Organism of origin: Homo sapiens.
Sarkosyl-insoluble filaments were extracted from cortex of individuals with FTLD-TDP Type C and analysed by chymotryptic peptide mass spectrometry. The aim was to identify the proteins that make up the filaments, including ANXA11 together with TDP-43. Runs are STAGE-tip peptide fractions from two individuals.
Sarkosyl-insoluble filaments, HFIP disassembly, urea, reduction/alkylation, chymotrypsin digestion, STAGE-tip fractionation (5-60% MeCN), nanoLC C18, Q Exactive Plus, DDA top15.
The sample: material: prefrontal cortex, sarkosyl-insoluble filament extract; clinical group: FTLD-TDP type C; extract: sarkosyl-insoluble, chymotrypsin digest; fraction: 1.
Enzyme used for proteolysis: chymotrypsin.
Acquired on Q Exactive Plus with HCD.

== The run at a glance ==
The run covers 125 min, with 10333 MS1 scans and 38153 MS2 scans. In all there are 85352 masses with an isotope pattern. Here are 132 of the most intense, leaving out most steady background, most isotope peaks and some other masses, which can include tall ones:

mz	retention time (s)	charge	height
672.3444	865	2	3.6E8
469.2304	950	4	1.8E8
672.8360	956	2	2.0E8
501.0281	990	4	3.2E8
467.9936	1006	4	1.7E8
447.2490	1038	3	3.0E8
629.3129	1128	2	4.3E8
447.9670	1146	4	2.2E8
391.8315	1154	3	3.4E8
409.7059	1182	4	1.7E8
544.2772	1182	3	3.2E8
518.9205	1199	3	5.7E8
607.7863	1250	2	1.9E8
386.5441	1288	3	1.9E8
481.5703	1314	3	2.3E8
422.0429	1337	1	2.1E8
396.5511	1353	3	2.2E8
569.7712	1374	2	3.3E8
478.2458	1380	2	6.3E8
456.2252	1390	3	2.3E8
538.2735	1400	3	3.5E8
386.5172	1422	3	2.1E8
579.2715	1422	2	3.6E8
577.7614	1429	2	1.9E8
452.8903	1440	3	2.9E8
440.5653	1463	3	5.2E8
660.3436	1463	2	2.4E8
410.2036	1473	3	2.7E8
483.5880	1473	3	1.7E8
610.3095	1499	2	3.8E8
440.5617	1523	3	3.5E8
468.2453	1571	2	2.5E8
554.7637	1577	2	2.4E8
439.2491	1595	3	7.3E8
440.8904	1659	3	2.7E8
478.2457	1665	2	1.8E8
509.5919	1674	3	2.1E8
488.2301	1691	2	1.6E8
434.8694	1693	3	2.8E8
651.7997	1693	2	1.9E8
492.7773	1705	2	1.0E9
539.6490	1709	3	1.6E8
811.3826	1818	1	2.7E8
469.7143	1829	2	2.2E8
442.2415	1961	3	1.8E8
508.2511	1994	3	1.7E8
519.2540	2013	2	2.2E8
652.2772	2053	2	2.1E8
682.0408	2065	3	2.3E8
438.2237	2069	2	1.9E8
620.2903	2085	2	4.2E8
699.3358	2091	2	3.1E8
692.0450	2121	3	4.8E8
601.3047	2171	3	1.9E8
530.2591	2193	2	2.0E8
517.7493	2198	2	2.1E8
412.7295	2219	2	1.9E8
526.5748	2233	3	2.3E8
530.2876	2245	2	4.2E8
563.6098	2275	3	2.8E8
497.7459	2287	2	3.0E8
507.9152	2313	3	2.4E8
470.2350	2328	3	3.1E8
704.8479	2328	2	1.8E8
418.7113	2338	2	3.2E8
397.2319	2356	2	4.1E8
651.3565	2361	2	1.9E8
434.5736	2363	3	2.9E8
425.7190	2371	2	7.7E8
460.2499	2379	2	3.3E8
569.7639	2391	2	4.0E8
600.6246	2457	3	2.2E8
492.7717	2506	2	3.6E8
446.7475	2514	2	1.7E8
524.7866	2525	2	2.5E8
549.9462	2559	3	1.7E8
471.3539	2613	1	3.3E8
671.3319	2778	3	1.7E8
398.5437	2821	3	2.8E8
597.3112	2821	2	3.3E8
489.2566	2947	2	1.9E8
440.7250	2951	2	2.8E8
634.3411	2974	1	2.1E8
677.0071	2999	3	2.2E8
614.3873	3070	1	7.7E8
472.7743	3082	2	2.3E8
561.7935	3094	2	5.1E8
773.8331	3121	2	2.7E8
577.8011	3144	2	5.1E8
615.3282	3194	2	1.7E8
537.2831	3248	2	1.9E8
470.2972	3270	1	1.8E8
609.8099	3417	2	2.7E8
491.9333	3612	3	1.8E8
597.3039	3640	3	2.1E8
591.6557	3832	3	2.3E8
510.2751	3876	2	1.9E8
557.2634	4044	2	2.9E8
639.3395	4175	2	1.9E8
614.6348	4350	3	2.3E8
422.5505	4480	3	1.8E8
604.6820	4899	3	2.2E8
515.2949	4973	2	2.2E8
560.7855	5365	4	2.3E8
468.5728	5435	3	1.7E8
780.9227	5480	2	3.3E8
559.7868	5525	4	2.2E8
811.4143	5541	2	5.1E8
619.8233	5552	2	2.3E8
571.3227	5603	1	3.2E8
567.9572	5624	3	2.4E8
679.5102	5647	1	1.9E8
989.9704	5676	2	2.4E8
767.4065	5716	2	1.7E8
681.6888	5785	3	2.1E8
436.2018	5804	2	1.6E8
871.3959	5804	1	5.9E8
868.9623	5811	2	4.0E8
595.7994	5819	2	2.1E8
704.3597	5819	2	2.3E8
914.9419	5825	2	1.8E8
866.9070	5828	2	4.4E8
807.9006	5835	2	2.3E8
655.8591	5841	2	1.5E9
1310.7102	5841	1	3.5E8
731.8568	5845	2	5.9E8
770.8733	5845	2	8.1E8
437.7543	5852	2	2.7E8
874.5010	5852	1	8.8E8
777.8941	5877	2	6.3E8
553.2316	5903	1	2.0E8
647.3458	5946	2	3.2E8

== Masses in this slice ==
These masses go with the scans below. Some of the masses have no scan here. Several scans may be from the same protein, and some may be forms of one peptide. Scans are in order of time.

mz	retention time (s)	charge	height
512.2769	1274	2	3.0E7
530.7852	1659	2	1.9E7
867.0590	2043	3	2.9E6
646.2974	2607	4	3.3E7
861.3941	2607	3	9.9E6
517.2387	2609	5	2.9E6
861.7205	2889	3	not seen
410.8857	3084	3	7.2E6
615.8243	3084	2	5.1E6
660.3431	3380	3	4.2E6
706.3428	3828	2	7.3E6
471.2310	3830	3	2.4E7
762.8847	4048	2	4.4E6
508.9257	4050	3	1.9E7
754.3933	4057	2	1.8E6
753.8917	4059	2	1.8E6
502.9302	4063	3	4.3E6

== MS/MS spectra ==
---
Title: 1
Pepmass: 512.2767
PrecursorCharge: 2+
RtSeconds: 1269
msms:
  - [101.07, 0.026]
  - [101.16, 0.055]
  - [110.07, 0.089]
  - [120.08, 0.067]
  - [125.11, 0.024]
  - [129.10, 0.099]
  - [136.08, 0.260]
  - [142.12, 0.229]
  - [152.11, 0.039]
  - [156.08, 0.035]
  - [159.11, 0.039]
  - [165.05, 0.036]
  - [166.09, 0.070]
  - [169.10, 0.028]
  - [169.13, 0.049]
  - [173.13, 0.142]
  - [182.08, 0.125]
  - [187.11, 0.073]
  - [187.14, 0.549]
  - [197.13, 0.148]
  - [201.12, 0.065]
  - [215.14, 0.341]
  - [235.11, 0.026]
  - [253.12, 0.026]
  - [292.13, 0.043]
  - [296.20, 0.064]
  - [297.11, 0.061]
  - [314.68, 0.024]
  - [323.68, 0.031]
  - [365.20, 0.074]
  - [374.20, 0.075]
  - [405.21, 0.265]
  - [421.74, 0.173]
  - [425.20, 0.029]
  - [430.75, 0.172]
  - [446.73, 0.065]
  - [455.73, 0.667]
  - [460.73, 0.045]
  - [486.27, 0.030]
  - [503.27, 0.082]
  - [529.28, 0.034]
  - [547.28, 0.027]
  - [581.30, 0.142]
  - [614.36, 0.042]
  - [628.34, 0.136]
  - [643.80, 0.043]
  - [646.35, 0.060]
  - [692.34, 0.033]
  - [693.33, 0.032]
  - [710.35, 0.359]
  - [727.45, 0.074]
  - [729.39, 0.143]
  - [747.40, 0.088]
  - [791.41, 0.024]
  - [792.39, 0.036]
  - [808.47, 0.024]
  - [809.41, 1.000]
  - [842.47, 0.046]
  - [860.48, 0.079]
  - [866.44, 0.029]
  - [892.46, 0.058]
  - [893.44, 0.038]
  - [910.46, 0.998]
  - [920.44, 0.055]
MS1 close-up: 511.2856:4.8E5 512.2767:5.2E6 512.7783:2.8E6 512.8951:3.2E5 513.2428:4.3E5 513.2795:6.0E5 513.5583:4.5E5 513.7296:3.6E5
What it could be:
#1 ITVERKDY | 0.99
Matched peaks: 136.08 -> imm Y | 173.13 -> internal TV-CO | 182.08 -> y1 | 187.14 -> a2 | 197.13 -> b2-H2O | 201.12 -> internal TV | 215.14 -> b2 | 296.20 -> b3-H2O | 297.11 -> y2 | 405.21 -> y6²⁺ | 421.74 -> b7²⁺ | 425.20 -> y3 | 446.73 -> y7-H2O²⁺ | 455.73 -> y7²⁺ | 503.27 -> p-H2O²⁺ | 529.28 -> internal ERKD | 581.30 -> y4 | 692.34 -> y5-H2O | 710.35 -> y5 | 727.45 -> b6 | 791.41 -> y6-H2O | 792.39 -> y6-NH3 | 809.41 -> y6 | 842.47 -> b7 | 892.46 -> y7-H2O | 893.44 -> y7-NH3 | 910.46 -> y7

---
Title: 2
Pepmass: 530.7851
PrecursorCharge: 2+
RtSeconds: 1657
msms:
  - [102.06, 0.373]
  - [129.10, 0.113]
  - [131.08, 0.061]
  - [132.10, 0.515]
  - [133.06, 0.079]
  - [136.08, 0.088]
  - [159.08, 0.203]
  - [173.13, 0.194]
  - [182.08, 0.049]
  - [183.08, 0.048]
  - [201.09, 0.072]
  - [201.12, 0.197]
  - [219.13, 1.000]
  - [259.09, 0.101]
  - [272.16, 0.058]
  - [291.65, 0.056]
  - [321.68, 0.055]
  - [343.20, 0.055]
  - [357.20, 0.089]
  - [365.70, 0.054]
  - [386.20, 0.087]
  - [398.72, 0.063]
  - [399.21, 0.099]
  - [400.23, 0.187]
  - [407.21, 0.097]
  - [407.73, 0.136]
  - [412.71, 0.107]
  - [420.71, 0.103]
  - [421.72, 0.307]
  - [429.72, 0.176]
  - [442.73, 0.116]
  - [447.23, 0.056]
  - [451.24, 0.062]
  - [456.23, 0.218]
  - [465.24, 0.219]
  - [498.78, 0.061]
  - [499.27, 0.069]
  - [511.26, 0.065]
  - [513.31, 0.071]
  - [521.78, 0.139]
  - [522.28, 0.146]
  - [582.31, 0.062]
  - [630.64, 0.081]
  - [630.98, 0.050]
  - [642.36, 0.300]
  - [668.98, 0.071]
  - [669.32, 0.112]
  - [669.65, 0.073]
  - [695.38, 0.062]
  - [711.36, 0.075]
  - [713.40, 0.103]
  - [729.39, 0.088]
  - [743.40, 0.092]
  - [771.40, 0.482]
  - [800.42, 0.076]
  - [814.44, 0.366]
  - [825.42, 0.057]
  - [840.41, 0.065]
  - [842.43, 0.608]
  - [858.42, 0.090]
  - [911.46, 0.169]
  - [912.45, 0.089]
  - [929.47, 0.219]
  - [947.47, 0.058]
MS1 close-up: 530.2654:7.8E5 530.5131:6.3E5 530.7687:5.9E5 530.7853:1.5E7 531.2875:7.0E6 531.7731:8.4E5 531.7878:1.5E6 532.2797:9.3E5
What it could be:
#1 RKDIEEASL | 0.99
Matched peaks: 102.06 -> imm E | 131.08 -> internal AS-CO | 132.10 -> y1 | 159.08 -> internal AS | 183.08 -> internal EA-H2O | 201.09 -> internal EA | 201.12 -> y2-H2O | 219.13 -> y2 | 259.09 -> internal EE | 272.16 -> y3-H2O | 321.68 -> b5²⁺ | 386.20 -> b6²⁺ | 400.23 -> b3 | 412.71 -> b7-H2O²⁺ | 421.72 -> b7²⁺ | 456.23 -> b8-H2O²⁺ | 465.24 -> b8²⁺ | 513.31 -> b4 | 521.78 -> p-H2O²⁺ | 522.28 -> p-H2O²⁺ 13C | 642.36 -> b5 | 743.40 -> a6 | 771.40 -> b6 | 814.44 -> a7 | 825.42 -> b7-NH3 | 842.43 -> b7 | 911.46 -> b8-H2O | 912.45 -> b8-NH3 | 929.47 -> b8

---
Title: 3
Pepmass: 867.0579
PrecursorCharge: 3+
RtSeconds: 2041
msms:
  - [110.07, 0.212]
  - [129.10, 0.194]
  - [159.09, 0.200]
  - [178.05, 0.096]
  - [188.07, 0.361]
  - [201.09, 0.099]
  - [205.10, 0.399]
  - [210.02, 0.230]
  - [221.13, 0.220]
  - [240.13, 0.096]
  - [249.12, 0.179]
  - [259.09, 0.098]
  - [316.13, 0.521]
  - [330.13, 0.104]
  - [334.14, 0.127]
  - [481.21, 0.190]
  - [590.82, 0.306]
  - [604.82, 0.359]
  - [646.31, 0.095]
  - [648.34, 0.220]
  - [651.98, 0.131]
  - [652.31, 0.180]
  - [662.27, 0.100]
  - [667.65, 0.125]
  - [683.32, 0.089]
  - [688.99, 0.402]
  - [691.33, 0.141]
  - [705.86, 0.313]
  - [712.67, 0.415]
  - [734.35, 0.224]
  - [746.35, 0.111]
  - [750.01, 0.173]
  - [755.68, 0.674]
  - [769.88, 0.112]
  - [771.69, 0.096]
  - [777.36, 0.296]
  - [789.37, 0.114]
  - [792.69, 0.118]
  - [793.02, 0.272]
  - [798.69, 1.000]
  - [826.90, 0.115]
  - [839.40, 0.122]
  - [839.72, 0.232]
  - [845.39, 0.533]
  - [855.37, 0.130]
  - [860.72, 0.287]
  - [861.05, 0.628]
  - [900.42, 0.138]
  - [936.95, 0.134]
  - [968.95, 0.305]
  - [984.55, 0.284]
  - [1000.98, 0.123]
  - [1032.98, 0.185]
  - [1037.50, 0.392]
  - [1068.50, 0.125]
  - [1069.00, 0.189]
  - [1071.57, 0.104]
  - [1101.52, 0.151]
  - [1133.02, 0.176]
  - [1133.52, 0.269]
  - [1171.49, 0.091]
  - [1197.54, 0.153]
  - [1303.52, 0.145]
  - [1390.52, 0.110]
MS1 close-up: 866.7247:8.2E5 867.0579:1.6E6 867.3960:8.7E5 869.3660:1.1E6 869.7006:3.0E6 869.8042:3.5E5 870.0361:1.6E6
What it could be:
#1 KEIRSQLESHSDQNM[+15.9949]HQAEEW picked at isotope +1 | 0.99
Matched peaks: 110.07 -> imm H | 159.09 -> imm W | 205.10 -> y1 | 240.13 -> b2-H2O | 316.13 -> y2-H2O | 330.13 -> internal AEE | 334.14 -> y2 | 604.82 -> b10²⁺ | 648.34 -> b11²⁺ | 662.27 -> y5 | 705.86 -> b12²⁺ | 769.88 -> b13²⁺ | 826.90 -> b14²⁺ | 845.39 -> p-CH4SO³⁺ | 860.72 -> p-H2O³⁺ | 861.05 -> p-NH3³⁺ | 900.42 -> b15²⁺ | 968.95 -> b16²⁺ | 984.55 -> b8 | 1032.98 -> b17²⁺ | 1068.50 -> b18²⁺ | 1069.00 -> b18²⁺ 13C | 1071.57 -> b9 | 1133.02 -> b19²⁺ | 1133.52 -> b19²⁺ 13C | 1197.54 -> b20²⁺ | 1390.52 -> y11

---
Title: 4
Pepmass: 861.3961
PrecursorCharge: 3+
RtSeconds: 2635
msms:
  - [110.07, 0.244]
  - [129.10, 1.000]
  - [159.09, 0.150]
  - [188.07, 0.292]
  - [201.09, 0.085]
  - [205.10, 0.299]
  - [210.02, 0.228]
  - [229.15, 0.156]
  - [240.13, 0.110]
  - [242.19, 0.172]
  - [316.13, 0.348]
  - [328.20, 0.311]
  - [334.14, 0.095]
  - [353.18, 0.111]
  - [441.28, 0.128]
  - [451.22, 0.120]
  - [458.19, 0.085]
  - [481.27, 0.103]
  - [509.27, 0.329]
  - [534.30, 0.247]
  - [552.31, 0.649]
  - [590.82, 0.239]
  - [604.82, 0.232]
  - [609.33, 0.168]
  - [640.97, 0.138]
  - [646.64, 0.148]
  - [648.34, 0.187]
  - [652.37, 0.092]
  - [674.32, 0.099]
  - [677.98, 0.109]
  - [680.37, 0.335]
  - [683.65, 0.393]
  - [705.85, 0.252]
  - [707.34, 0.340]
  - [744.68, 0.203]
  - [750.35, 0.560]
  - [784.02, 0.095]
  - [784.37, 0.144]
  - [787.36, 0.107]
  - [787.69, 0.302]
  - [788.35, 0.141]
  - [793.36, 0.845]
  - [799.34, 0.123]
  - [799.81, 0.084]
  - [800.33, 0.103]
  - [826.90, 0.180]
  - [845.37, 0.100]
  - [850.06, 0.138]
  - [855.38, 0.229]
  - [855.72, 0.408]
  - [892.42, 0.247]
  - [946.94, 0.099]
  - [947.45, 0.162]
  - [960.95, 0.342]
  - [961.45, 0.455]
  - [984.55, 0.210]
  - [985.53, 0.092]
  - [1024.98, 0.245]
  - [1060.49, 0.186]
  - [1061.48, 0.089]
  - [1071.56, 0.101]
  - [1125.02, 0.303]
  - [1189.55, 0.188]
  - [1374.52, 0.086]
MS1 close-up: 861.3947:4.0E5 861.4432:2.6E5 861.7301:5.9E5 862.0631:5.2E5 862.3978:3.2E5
What it could be:
#1 KEIRSQLESHSDQNMHQAEEW | 0.99
Matched peaks: 110.07 -> imm H | 159.09 -> imm W | 205.10 -> y1 | 240.13 -> b2-H2O | 316.13 -> y2-H2O | 334.14 -> y2 | 458.19 -> internal QAEE | 604.82 -> b10²⁺ | 648.34 -> b11²⁺ | 705.85 -> b12²⁺ | 799.34 -> y6 | 799.81 -> y13²⁺ | 826.90 -> b14²⁺ | 855.38 -> p-H2O³⁺ | 855.72 -> p-NH3³⁺ | 892.42 -> b15²⁺ | 960.95 -> b16²⁺ | 961.45 -> b16²⁺ 13C | 984.55 -> b8 | 1024.98 -> b17²⁺ | 1060.49 -> b18²⁺ | 1071.56 -> b9 | 1125.02 -> b19²⁺ | 1189.55 -> b20²⁺ | 1374.52 -> y11

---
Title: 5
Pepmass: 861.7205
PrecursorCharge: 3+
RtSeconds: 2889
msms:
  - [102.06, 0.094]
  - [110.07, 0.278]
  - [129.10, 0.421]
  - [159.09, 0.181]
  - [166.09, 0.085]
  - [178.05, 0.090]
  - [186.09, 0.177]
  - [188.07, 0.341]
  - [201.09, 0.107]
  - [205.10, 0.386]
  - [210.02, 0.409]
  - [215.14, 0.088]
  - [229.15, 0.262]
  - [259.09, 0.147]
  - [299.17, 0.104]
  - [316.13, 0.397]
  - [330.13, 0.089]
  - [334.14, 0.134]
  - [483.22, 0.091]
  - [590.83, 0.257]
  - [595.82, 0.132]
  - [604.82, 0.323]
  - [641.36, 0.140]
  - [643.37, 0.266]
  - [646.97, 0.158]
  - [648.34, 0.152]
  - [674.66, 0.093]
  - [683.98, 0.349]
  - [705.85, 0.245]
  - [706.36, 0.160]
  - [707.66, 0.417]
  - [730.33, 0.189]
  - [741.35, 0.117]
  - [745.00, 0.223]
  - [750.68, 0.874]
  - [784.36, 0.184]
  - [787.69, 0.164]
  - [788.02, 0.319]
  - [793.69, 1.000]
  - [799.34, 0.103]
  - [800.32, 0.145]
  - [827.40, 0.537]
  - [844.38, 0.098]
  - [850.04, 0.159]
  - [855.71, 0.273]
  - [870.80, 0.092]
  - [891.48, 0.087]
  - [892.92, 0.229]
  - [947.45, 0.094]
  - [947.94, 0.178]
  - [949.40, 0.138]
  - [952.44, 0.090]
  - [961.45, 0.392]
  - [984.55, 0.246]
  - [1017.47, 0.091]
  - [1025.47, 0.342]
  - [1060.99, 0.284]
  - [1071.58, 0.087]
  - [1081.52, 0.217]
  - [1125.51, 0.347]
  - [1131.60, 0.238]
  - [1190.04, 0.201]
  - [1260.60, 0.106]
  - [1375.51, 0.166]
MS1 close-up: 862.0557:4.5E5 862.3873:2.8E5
Relative to scan 4, this peptide measures about 0.97 Da heavier. Recurring here: scan 4's b8, b9, b10²⁺, b11²⁺, b12²⁺, y1, y2 and y6. Shifted by that mass, divided by the ion's charge: scan 4's b14²⁺ to 827.40, b15²⁺ to 892.92, b16²⁺ to 961.45, b17²⁺ to 1025.47, b18²⁺ to 1060.99.
What it could be:
#1 KEIRSQLESHSDQN[+0.9840]MHQAEEW | 0.80
#2 KEIRSQLESHSDQ[+0.9840]NMHQAEEW | 0.20
Matched peaks (best match): 102.06 -> imm E | 110.07 -> imm H | 159.09 -> imm W | 205.10 -> y1 | 299.17 -> b5-NH3²⁺ | 316.13 -> y2-H2O | 330.13 -> internal AEE | 334.14 -> y2 | 595.82 -> b10-H2O²⁺ | 604.82 -> b10²⁺ | 648.34 -> b11²⁺ | 705.85 -> b12²⁺ | 799.34 -> y6 | 800.32 -> y13²⁺ | 827.40 -> b14²⁺ | 855.71 -> p-H2O³⁺ | 892.92 -> b15²⁺ | 952.44 -> b16-H2O²⁺ | 961.45 -> b16²⁺ | 984.55 -> b8 | 1025.47 -> b17²⁺ | 1060.99 -> b18²⁺ | 1071.58 -> b9 | 1125.51 -> b19²⁺ | 1190.04 -> b20²⁺ | 1375.51 -> y11

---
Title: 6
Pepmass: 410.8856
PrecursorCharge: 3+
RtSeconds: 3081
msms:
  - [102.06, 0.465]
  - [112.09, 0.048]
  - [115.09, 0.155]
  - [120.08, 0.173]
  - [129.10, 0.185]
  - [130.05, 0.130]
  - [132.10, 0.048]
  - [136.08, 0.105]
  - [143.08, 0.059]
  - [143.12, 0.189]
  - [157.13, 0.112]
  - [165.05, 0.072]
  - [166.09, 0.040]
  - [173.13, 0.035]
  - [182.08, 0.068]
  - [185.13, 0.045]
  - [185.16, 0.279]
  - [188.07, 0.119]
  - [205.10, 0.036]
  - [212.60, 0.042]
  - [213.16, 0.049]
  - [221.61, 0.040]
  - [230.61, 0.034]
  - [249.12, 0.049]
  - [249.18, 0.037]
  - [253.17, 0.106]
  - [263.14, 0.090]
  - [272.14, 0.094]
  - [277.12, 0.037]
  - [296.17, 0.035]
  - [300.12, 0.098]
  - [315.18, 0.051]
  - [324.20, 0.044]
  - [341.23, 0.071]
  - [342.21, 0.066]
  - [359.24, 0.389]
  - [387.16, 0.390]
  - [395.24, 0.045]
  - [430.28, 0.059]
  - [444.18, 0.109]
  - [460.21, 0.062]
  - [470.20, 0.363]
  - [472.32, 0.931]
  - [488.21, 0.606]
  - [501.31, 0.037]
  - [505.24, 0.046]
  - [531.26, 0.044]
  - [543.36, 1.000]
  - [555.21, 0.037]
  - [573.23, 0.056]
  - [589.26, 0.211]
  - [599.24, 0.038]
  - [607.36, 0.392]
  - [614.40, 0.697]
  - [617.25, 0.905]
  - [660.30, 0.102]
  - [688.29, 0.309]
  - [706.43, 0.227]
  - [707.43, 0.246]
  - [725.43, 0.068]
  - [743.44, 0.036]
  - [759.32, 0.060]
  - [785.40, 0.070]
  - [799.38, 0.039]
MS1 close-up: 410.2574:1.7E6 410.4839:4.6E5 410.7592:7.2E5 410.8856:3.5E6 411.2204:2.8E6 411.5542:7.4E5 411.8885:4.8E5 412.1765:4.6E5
What it could be:
#1 RDDTEAAIRAL | 0.99
Matched peaks: 102.06 -> imm E | 112.09 -> imm R-NH3 | 115.09 -> internal AA-CO | 132.10 -> y1 | 143.08 -> internal AA | 185.13 -> y2-H2O | 272.14 -> b2 | 300.12 -> b5-H2O²⁺ | 341.23 -> y3-H2O | 342.21 -> y3-NH3 | 359.24 -> y3 | 387.16 -> b3 | 460.21 -> a4 | 470.20 -> b4-H2O | 472.32 -> y4 | 488.21 -> b4 | 543.36 -> y5 | 589.26 -> a5 | 599.24 -> b5-H2O | 614.40 -> y6 | 617.25 -> b5 | 660.30 -> a6 | 688.29 -> b6 | 725.43 -> y7-H2O | 743.44 -> y7 | 759.32 -> b7

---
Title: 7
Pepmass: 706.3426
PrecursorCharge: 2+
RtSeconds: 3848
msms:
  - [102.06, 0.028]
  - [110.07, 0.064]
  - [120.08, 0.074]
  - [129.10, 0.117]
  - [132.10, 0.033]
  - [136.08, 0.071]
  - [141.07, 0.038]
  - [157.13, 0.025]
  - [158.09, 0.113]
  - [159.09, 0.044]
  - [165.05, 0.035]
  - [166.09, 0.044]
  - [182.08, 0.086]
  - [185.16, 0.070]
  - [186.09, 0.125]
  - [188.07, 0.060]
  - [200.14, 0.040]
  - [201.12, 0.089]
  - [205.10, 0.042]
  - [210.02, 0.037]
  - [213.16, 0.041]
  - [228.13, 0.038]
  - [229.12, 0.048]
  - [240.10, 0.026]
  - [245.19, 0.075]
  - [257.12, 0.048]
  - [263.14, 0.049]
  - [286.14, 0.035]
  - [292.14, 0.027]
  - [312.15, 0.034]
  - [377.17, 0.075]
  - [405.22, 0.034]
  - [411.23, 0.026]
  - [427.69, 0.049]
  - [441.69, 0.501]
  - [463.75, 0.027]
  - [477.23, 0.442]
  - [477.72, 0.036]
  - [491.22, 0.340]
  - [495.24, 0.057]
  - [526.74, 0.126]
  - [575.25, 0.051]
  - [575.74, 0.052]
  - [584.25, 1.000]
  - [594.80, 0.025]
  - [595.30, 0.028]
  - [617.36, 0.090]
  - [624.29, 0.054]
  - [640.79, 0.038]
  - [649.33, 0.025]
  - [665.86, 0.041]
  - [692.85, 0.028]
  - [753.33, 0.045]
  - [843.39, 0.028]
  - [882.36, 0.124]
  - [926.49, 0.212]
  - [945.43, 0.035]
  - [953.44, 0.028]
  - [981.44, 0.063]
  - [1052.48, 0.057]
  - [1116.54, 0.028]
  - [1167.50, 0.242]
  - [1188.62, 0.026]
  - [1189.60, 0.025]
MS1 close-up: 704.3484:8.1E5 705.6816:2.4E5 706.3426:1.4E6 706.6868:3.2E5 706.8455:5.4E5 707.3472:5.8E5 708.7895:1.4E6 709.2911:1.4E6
What it could be:
#1 RSNHEEEVADLL | 0.99
Matched peaks: 102.06 -> imm E | 110.07 -> imm H | 132.10 -> y1 | 201.12 -> internal EV-CO | 229.12 -> internal EV | 245.19 -> y2 | 286.14 -> internal VAD | 377.17 -> b6²⁺ | 441.69 -> b7²⁺ | 477.23 -> b4-H2O | 491.22 -> b8²⁺ | 495.24 -> b4 | 526.74 -> b9²⁺ | 575.25 -> b10-H2O²⁺ | 575.74 -> b10-NH3²⁺ | 584.25 -> b10²⁺ | 624.29 -> b5 | 640.79 -> b11²⁺ | 753.33 -> b6 | 882.36 -> b7 | 953.44 -> a8 | 981.44 -> b8 | 1052.48 -> b9 | 1167.50 -> b10

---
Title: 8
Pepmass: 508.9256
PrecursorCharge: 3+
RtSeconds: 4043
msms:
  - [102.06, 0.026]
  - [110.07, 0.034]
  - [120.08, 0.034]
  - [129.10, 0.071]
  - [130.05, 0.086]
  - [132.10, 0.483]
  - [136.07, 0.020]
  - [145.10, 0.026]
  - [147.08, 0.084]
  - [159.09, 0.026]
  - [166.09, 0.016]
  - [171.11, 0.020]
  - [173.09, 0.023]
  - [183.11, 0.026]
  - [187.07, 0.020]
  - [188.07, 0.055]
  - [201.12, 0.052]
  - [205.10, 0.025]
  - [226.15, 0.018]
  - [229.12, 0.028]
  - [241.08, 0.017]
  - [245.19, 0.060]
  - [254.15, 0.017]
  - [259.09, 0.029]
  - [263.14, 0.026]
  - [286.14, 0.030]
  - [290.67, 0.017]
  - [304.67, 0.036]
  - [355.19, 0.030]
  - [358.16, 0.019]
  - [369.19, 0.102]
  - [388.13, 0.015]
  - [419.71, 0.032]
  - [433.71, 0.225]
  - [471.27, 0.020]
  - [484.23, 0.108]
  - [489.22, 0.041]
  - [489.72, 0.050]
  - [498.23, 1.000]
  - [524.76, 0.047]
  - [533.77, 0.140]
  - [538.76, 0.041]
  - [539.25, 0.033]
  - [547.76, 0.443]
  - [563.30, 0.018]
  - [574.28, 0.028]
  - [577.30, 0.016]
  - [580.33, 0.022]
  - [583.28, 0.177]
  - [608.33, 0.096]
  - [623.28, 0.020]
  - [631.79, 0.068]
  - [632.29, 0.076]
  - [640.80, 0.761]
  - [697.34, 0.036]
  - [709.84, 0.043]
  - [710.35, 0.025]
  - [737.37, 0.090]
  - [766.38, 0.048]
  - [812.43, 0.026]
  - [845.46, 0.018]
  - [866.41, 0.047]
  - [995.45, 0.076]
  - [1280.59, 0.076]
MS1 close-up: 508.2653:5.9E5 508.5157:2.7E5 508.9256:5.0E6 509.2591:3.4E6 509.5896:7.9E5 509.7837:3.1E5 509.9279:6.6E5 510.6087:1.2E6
Against scan 7, this peptide measures about 113.08 Da heavier. Recurring here: that scan's y1 and y2. Shifted by that mass, divided by the ion's charge: scan 7's b4 to 608.33 (b5 here), b5 to 737.37 (b6 here), b6 to 866.41 (b7 here), b6²⁺ to 433.71 (b7²⁺ here), b7 to 995.45 (b8 here).
What it could be:
#1 LRSNHEEEVADLL | 0.99
Matched peaks: 102.06 -> imm E | 110.07 -> imm H | 132.10 -> y1 | 171.11 -> internal VA | 187.07 -> internal AD | 201.12 -> internal EV-CO | 229.12 -> internal EV | 241.08 -> internal EE-H2O | 245.19 -> y2 | 259.09 -> internal EE | 286.14 -> internal VAD | 304.67 -> b5²⁺ | 358.16 -> internal EEV | 369.19 -> b6²⁺ | 388.13 -> internal EEE | 433.71 -> b7²⁺ | 471.27 -> b4 | 489.22 -> b8-H2O²⁺ | 489.72 -> b8-NH3²⁺ | 498.23 -> b8²⁺ | 538.76 -> b9-H2O²⁺ | 539.25 -> b9-NH3²⁺ | 547.76 -> b9²⁺ | 574.28 -> b10-H2O²⁺ | 580.33 -> a5 | 583.28 -> b10²⁺ | 608.33 -> b5 | 631.79 -> b11-H2O²⁺ | 632.29 -> b11-NH3²⁺ | 640.80 -> b11²⁺ | 697.34 -> b12²⁺ | 737.37 -> b6 | 866.41 -> b7 | 995.45 -> b8 | 1280.59 -> b11

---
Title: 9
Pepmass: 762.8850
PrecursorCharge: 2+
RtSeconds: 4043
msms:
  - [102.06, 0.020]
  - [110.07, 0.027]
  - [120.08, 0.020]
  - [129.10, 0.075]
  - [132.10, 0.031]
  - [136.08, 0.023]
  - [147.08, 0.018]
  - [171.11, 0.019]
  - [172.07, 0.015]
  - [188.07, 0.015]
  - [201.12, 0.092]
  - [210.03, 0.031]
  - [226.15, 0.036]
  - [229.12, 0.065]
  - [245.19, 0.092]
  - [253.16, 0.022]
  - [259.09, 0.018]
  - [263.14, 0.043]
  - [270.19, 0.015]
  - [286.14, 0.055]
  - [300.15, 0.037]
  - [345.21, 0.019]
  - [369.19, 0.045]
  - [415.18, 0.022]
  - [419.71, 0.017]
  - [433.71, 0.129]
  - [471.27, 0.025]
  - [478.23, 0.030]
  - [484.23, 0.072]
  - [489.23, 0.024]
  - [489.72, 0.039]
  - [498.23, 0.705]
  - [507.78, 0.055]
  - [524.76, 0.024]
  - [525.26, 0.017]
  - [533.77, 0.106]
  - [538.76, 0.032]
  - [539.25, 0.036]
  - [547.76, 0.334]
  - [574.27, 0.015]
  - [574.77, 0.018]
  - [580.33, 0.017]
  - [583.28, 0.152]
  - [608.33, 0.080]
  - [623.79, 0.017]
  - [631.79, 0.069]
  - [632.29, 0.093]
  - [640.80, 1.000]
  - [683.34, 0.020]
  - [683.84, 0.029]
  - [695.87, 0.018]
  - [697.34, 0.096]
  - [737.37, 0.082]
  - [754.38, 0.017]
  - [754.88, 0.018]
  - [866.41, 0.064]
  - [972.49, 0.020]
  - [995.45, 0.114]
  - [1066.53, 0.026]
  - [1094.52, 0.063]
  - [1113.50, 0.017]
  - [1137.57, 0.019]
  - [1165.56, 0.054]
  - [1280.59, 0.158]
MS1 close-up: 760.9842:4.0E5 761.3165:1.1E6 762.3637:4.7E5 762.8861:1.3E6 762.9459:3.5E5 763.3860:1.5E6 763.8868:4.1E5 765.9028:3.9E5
Same neutral mass as scan 8, in a different charge state and at about the same time. The peaks in common include that scan's b8²⁺, b9²⁺, b10²⁺, b11, b11²⁺, b12²⁺, y1 and y2.
What it could be:
#1 LRSNHEEEVADLL | 0.99
Matched peaks: 102.06 -> imm E | 110.07 -> imm H | 132.10 -> y1 | 171.11 -> internal VA | 201.12 -> internal EV-CO | 229.12 -> internal EV | 245.19 -> y2 | 253.16 -> b2-NH3 | 259.09 -> internal EE | 270.19 -> b2 | 286.14 -> internal VAD | 300.15 -> internal EVA | 369.19 -> b6²⁺ | 415.18 -> internal EVAD | 433.71 -> b7²⁺ | 471.27 -> b4 | 489.23 -> b8-H2O²⁺ | 489.72 -> b8-NH3²⁺ | 498.23 -> b8²⁺ | 538.76 -> b9-H2O²⁺ | 539.25 -> b9-NH3²⁺ | 547.76 -> b9²⁺ | 574.27 -> b10-H2O²⁺ | 574.77 -> b10-NH3²⁺ | 580.33 -> a5 | 583.28 -> b10²⁺ | 608.33 -> b5 | 631.79 -> b11-H2O²⁺ | 632.29 -> b11-NH3²⁺ | 640.80 -> b11²⁺ | 697.34 -> b12²⁺ | 737.37 -> b6 | 866.41 -> b7 | 995.45 -> b8 | 1066.53 -> a9 | 1094.52 -> b9 | 1165.56 -> b10 | 1280.59 -> b11

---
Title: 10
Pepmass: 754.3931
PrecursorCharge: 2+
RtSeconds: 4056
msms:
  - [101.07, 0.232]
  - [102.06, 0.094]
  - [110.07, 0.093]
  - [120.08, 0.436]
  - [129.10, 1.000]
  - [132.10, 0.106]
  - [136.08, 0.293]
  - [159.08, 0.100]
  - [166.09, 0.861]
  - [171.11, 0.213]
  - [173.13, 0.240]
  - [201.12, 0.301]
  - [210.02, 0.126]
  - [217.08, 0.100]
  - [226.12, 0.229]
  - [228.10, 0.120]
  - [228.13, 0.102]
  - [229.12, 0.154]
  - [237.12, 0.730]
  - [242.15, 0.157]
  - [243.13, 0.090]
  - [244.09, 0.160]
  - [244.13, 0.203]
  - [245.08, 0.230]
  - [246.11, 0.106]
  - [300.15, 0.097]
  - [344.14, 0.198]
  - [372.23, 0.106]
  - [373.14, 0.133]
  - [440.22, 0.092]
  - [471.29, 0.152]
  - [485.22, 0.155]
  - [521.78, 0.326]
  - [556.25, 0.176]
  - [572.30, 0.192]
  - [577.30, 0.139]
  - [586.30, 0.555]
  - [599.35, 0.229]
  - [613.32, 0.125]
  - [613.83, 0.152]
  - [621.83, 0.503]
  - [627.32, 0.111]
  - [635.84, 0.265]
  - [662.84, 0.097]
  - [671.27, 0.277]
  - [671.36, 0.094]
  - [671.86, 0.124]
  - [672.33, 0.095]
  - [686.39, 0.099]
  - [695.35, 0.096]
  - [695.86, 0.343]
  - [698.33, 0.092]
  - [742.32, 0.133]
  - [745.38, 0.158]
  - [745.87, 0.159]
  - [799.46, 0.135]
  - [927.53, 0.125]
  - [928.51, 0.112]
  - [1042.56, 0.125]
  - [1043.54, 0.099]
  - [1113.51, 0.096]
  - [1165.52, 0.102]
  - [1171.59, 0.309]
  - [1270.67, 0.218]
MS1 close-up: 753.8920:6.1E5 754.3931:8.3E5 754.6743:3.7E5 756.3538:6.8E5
What it could be:
#1 DKKVQSLQDEVAF picked at isotope +1 | 0.99
Matched peaks: 101.07 -> imm Q | 102.06 -> imm E | 120.08 -> imm F | 166.09 -> y1 | 171.11 -> internal VA | 173.13 -> internal SL-CO | 201.12 -> internal SL | 217.08 -> internal DE-CO | 226.12 -> b2-H2O | 229.12 -> internal EV | 237.12 -> y2 | 242.15 -> internal LQ | 244.09 -> internal QD | 244.13 -> b2 | 245.08 -> internal DE | 300.15 -> internal EVA | 344.14 -> internal DEV | 372.23 -> b3 | 373.14 -> internal QDE | 471.29 -> b4 | 521.78 -> b9²⁺ | 577.30 -> b10-H2O²⁺ | 586.30 -> b10²⁺ | 599.35 -> b5 | 627.32 -> b11-NH3²⁺ | 635.84 -> b11²⁺ | 662.84 -> b12-NH3²⁺ | 671.36 -> b12²⁺ | 686.39 -> b6 | 745.38 -> p-NH3²⁺ | 745.87 -> p-NH3²⁺ 13C | 799.46 -> b7 | 927.53 -> b8 | 1042.56 -> b9 | 1171.59 -> b10 | 1270.67 -> b11

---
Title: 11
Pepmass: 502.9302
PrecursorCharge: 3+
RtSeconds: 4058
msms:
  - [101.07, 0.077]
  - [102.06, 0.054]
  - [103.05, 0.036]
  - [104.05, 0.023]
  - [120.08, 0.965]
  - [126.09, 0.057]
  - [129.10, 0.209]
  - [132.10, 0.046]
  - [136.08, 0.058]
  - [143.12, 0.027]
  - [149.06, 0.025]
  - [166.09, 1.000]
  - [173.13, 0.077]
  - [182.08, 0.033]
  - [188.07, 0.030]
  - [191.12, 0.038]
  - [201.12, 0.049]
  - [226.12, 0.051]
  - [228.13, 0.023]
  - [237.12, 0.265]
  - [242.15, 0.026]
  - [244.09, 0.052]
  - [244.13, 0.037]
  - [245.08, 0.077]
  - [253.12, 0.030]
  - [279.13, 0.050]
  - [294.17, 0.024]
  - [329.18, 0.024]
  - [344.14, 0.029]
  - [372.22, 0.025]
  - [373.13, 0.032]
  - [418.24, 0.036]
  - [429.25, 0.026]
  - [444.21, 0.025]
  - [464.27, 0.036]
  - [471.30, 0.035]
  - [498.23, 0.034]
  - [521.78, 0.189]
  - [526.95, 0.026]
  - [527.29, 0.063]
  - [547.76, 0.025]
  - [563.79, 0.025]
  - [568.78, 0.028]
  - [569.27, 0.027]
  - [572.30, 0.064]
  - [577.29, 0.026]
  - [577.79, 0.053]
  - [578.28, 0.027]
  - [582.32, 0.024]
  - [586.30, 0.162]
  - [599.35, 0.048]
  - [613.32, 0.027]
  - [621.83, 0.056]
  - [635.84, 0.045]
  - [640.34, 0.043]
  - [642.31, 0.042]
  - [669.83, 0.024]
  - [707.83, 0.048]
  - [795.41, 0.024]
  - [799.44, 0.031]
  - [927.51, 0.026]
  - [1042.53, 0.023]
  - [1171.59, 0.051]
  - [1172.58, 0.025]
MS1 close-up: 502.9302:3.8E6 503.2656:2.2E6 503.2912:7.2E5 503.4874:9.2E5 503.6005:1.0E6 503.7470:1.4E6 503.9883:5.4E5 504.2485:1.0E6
What it could be:
#1 DKKVQSLQDEVAF | 0.98
Matched peaks: 101.07 -> imm Q | 102.06 -> imm E | 120.08 -> imm F | 166.09 -> y1 | 173.13 -> internal SL-CO | 201.12 -> internal SL | 226.12 -> b2-H2O | 228.13 -> internal VQ | 237.12 -> y2 | 242.15 -> internal LQ | 244.09 -> internal QD | 244.13 -> b2 | 245.08 -> internal DE | 329.18 -> internal QSL | 344.14 -> internal DEV | 372.22 -> b3 | 373.13 -> internal QDE | 444.21 -> internal SLQD | 464.27 -> b8²⁺ | 471.30 -> b4 | 521.78 -> b9²⁺ | 577.29 -> b10-H2O²⁺ | 582.32 -> b5-NH3 | 586.30 -> b10²⁺ | 599.35 -> b5 | 635.84 -> b11²⁺ | 1171.59 -> b10

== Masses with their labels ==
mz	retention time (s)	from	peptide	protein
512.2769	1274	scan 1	ITVERKDY	NEFM
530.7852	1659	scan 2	RKDIEEASL	NEFM
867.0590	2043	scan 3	KEIRSQLESHSDQNM[+15.9949]HQAEEW picked at isotope +1	NEFM
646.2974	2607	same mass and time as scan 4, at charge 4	KEIRSQLESHSDQNMHQAEEW	NEFM
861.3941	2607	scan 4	KEIRSQLESHSDQNMHQAEEW	NEFM
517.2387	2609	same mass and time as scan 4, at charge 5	KEIRSQLESHSDQNMHQAEEW	NEFM
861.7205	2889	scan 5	KEIRSQLESHSDQN[+0.9840]MHQAEEW (site uncertain)	NEFM
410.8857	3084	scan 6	RDDTEAAIRAL	NEFM
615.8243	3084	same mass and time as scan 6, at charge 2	RDDTEAAIRAL	NEFM
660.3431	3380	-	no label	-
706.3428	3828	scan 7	RSNHEEEVADLL	NEFM
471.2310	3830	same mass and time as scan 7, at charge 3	RSNHEEEVADLL	NEFM
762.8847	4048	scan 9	LRSNHEEEVADLL	NEFM
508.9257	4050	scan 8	LRSNHEEEVADLL	NEFM
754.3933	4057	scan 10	DKKVQSLQDEVAF picked at isotope +1	NEFM
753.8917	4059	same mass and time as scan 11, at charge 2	DKKVQSLQDEVAF	NEFM
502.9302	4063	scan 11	DKKVQSLQDEVAF	NEFM

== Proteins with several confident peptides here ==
- Scans 1, 2, 3, 4, 5, 6, 7, 8, 9, 10 and 11: 7 peptides of Neurofilament medium polypeptide (NEFM, P07197). These scans cover residues 196-215, 221-246, 254-261 and 271-291 of its 916 residues.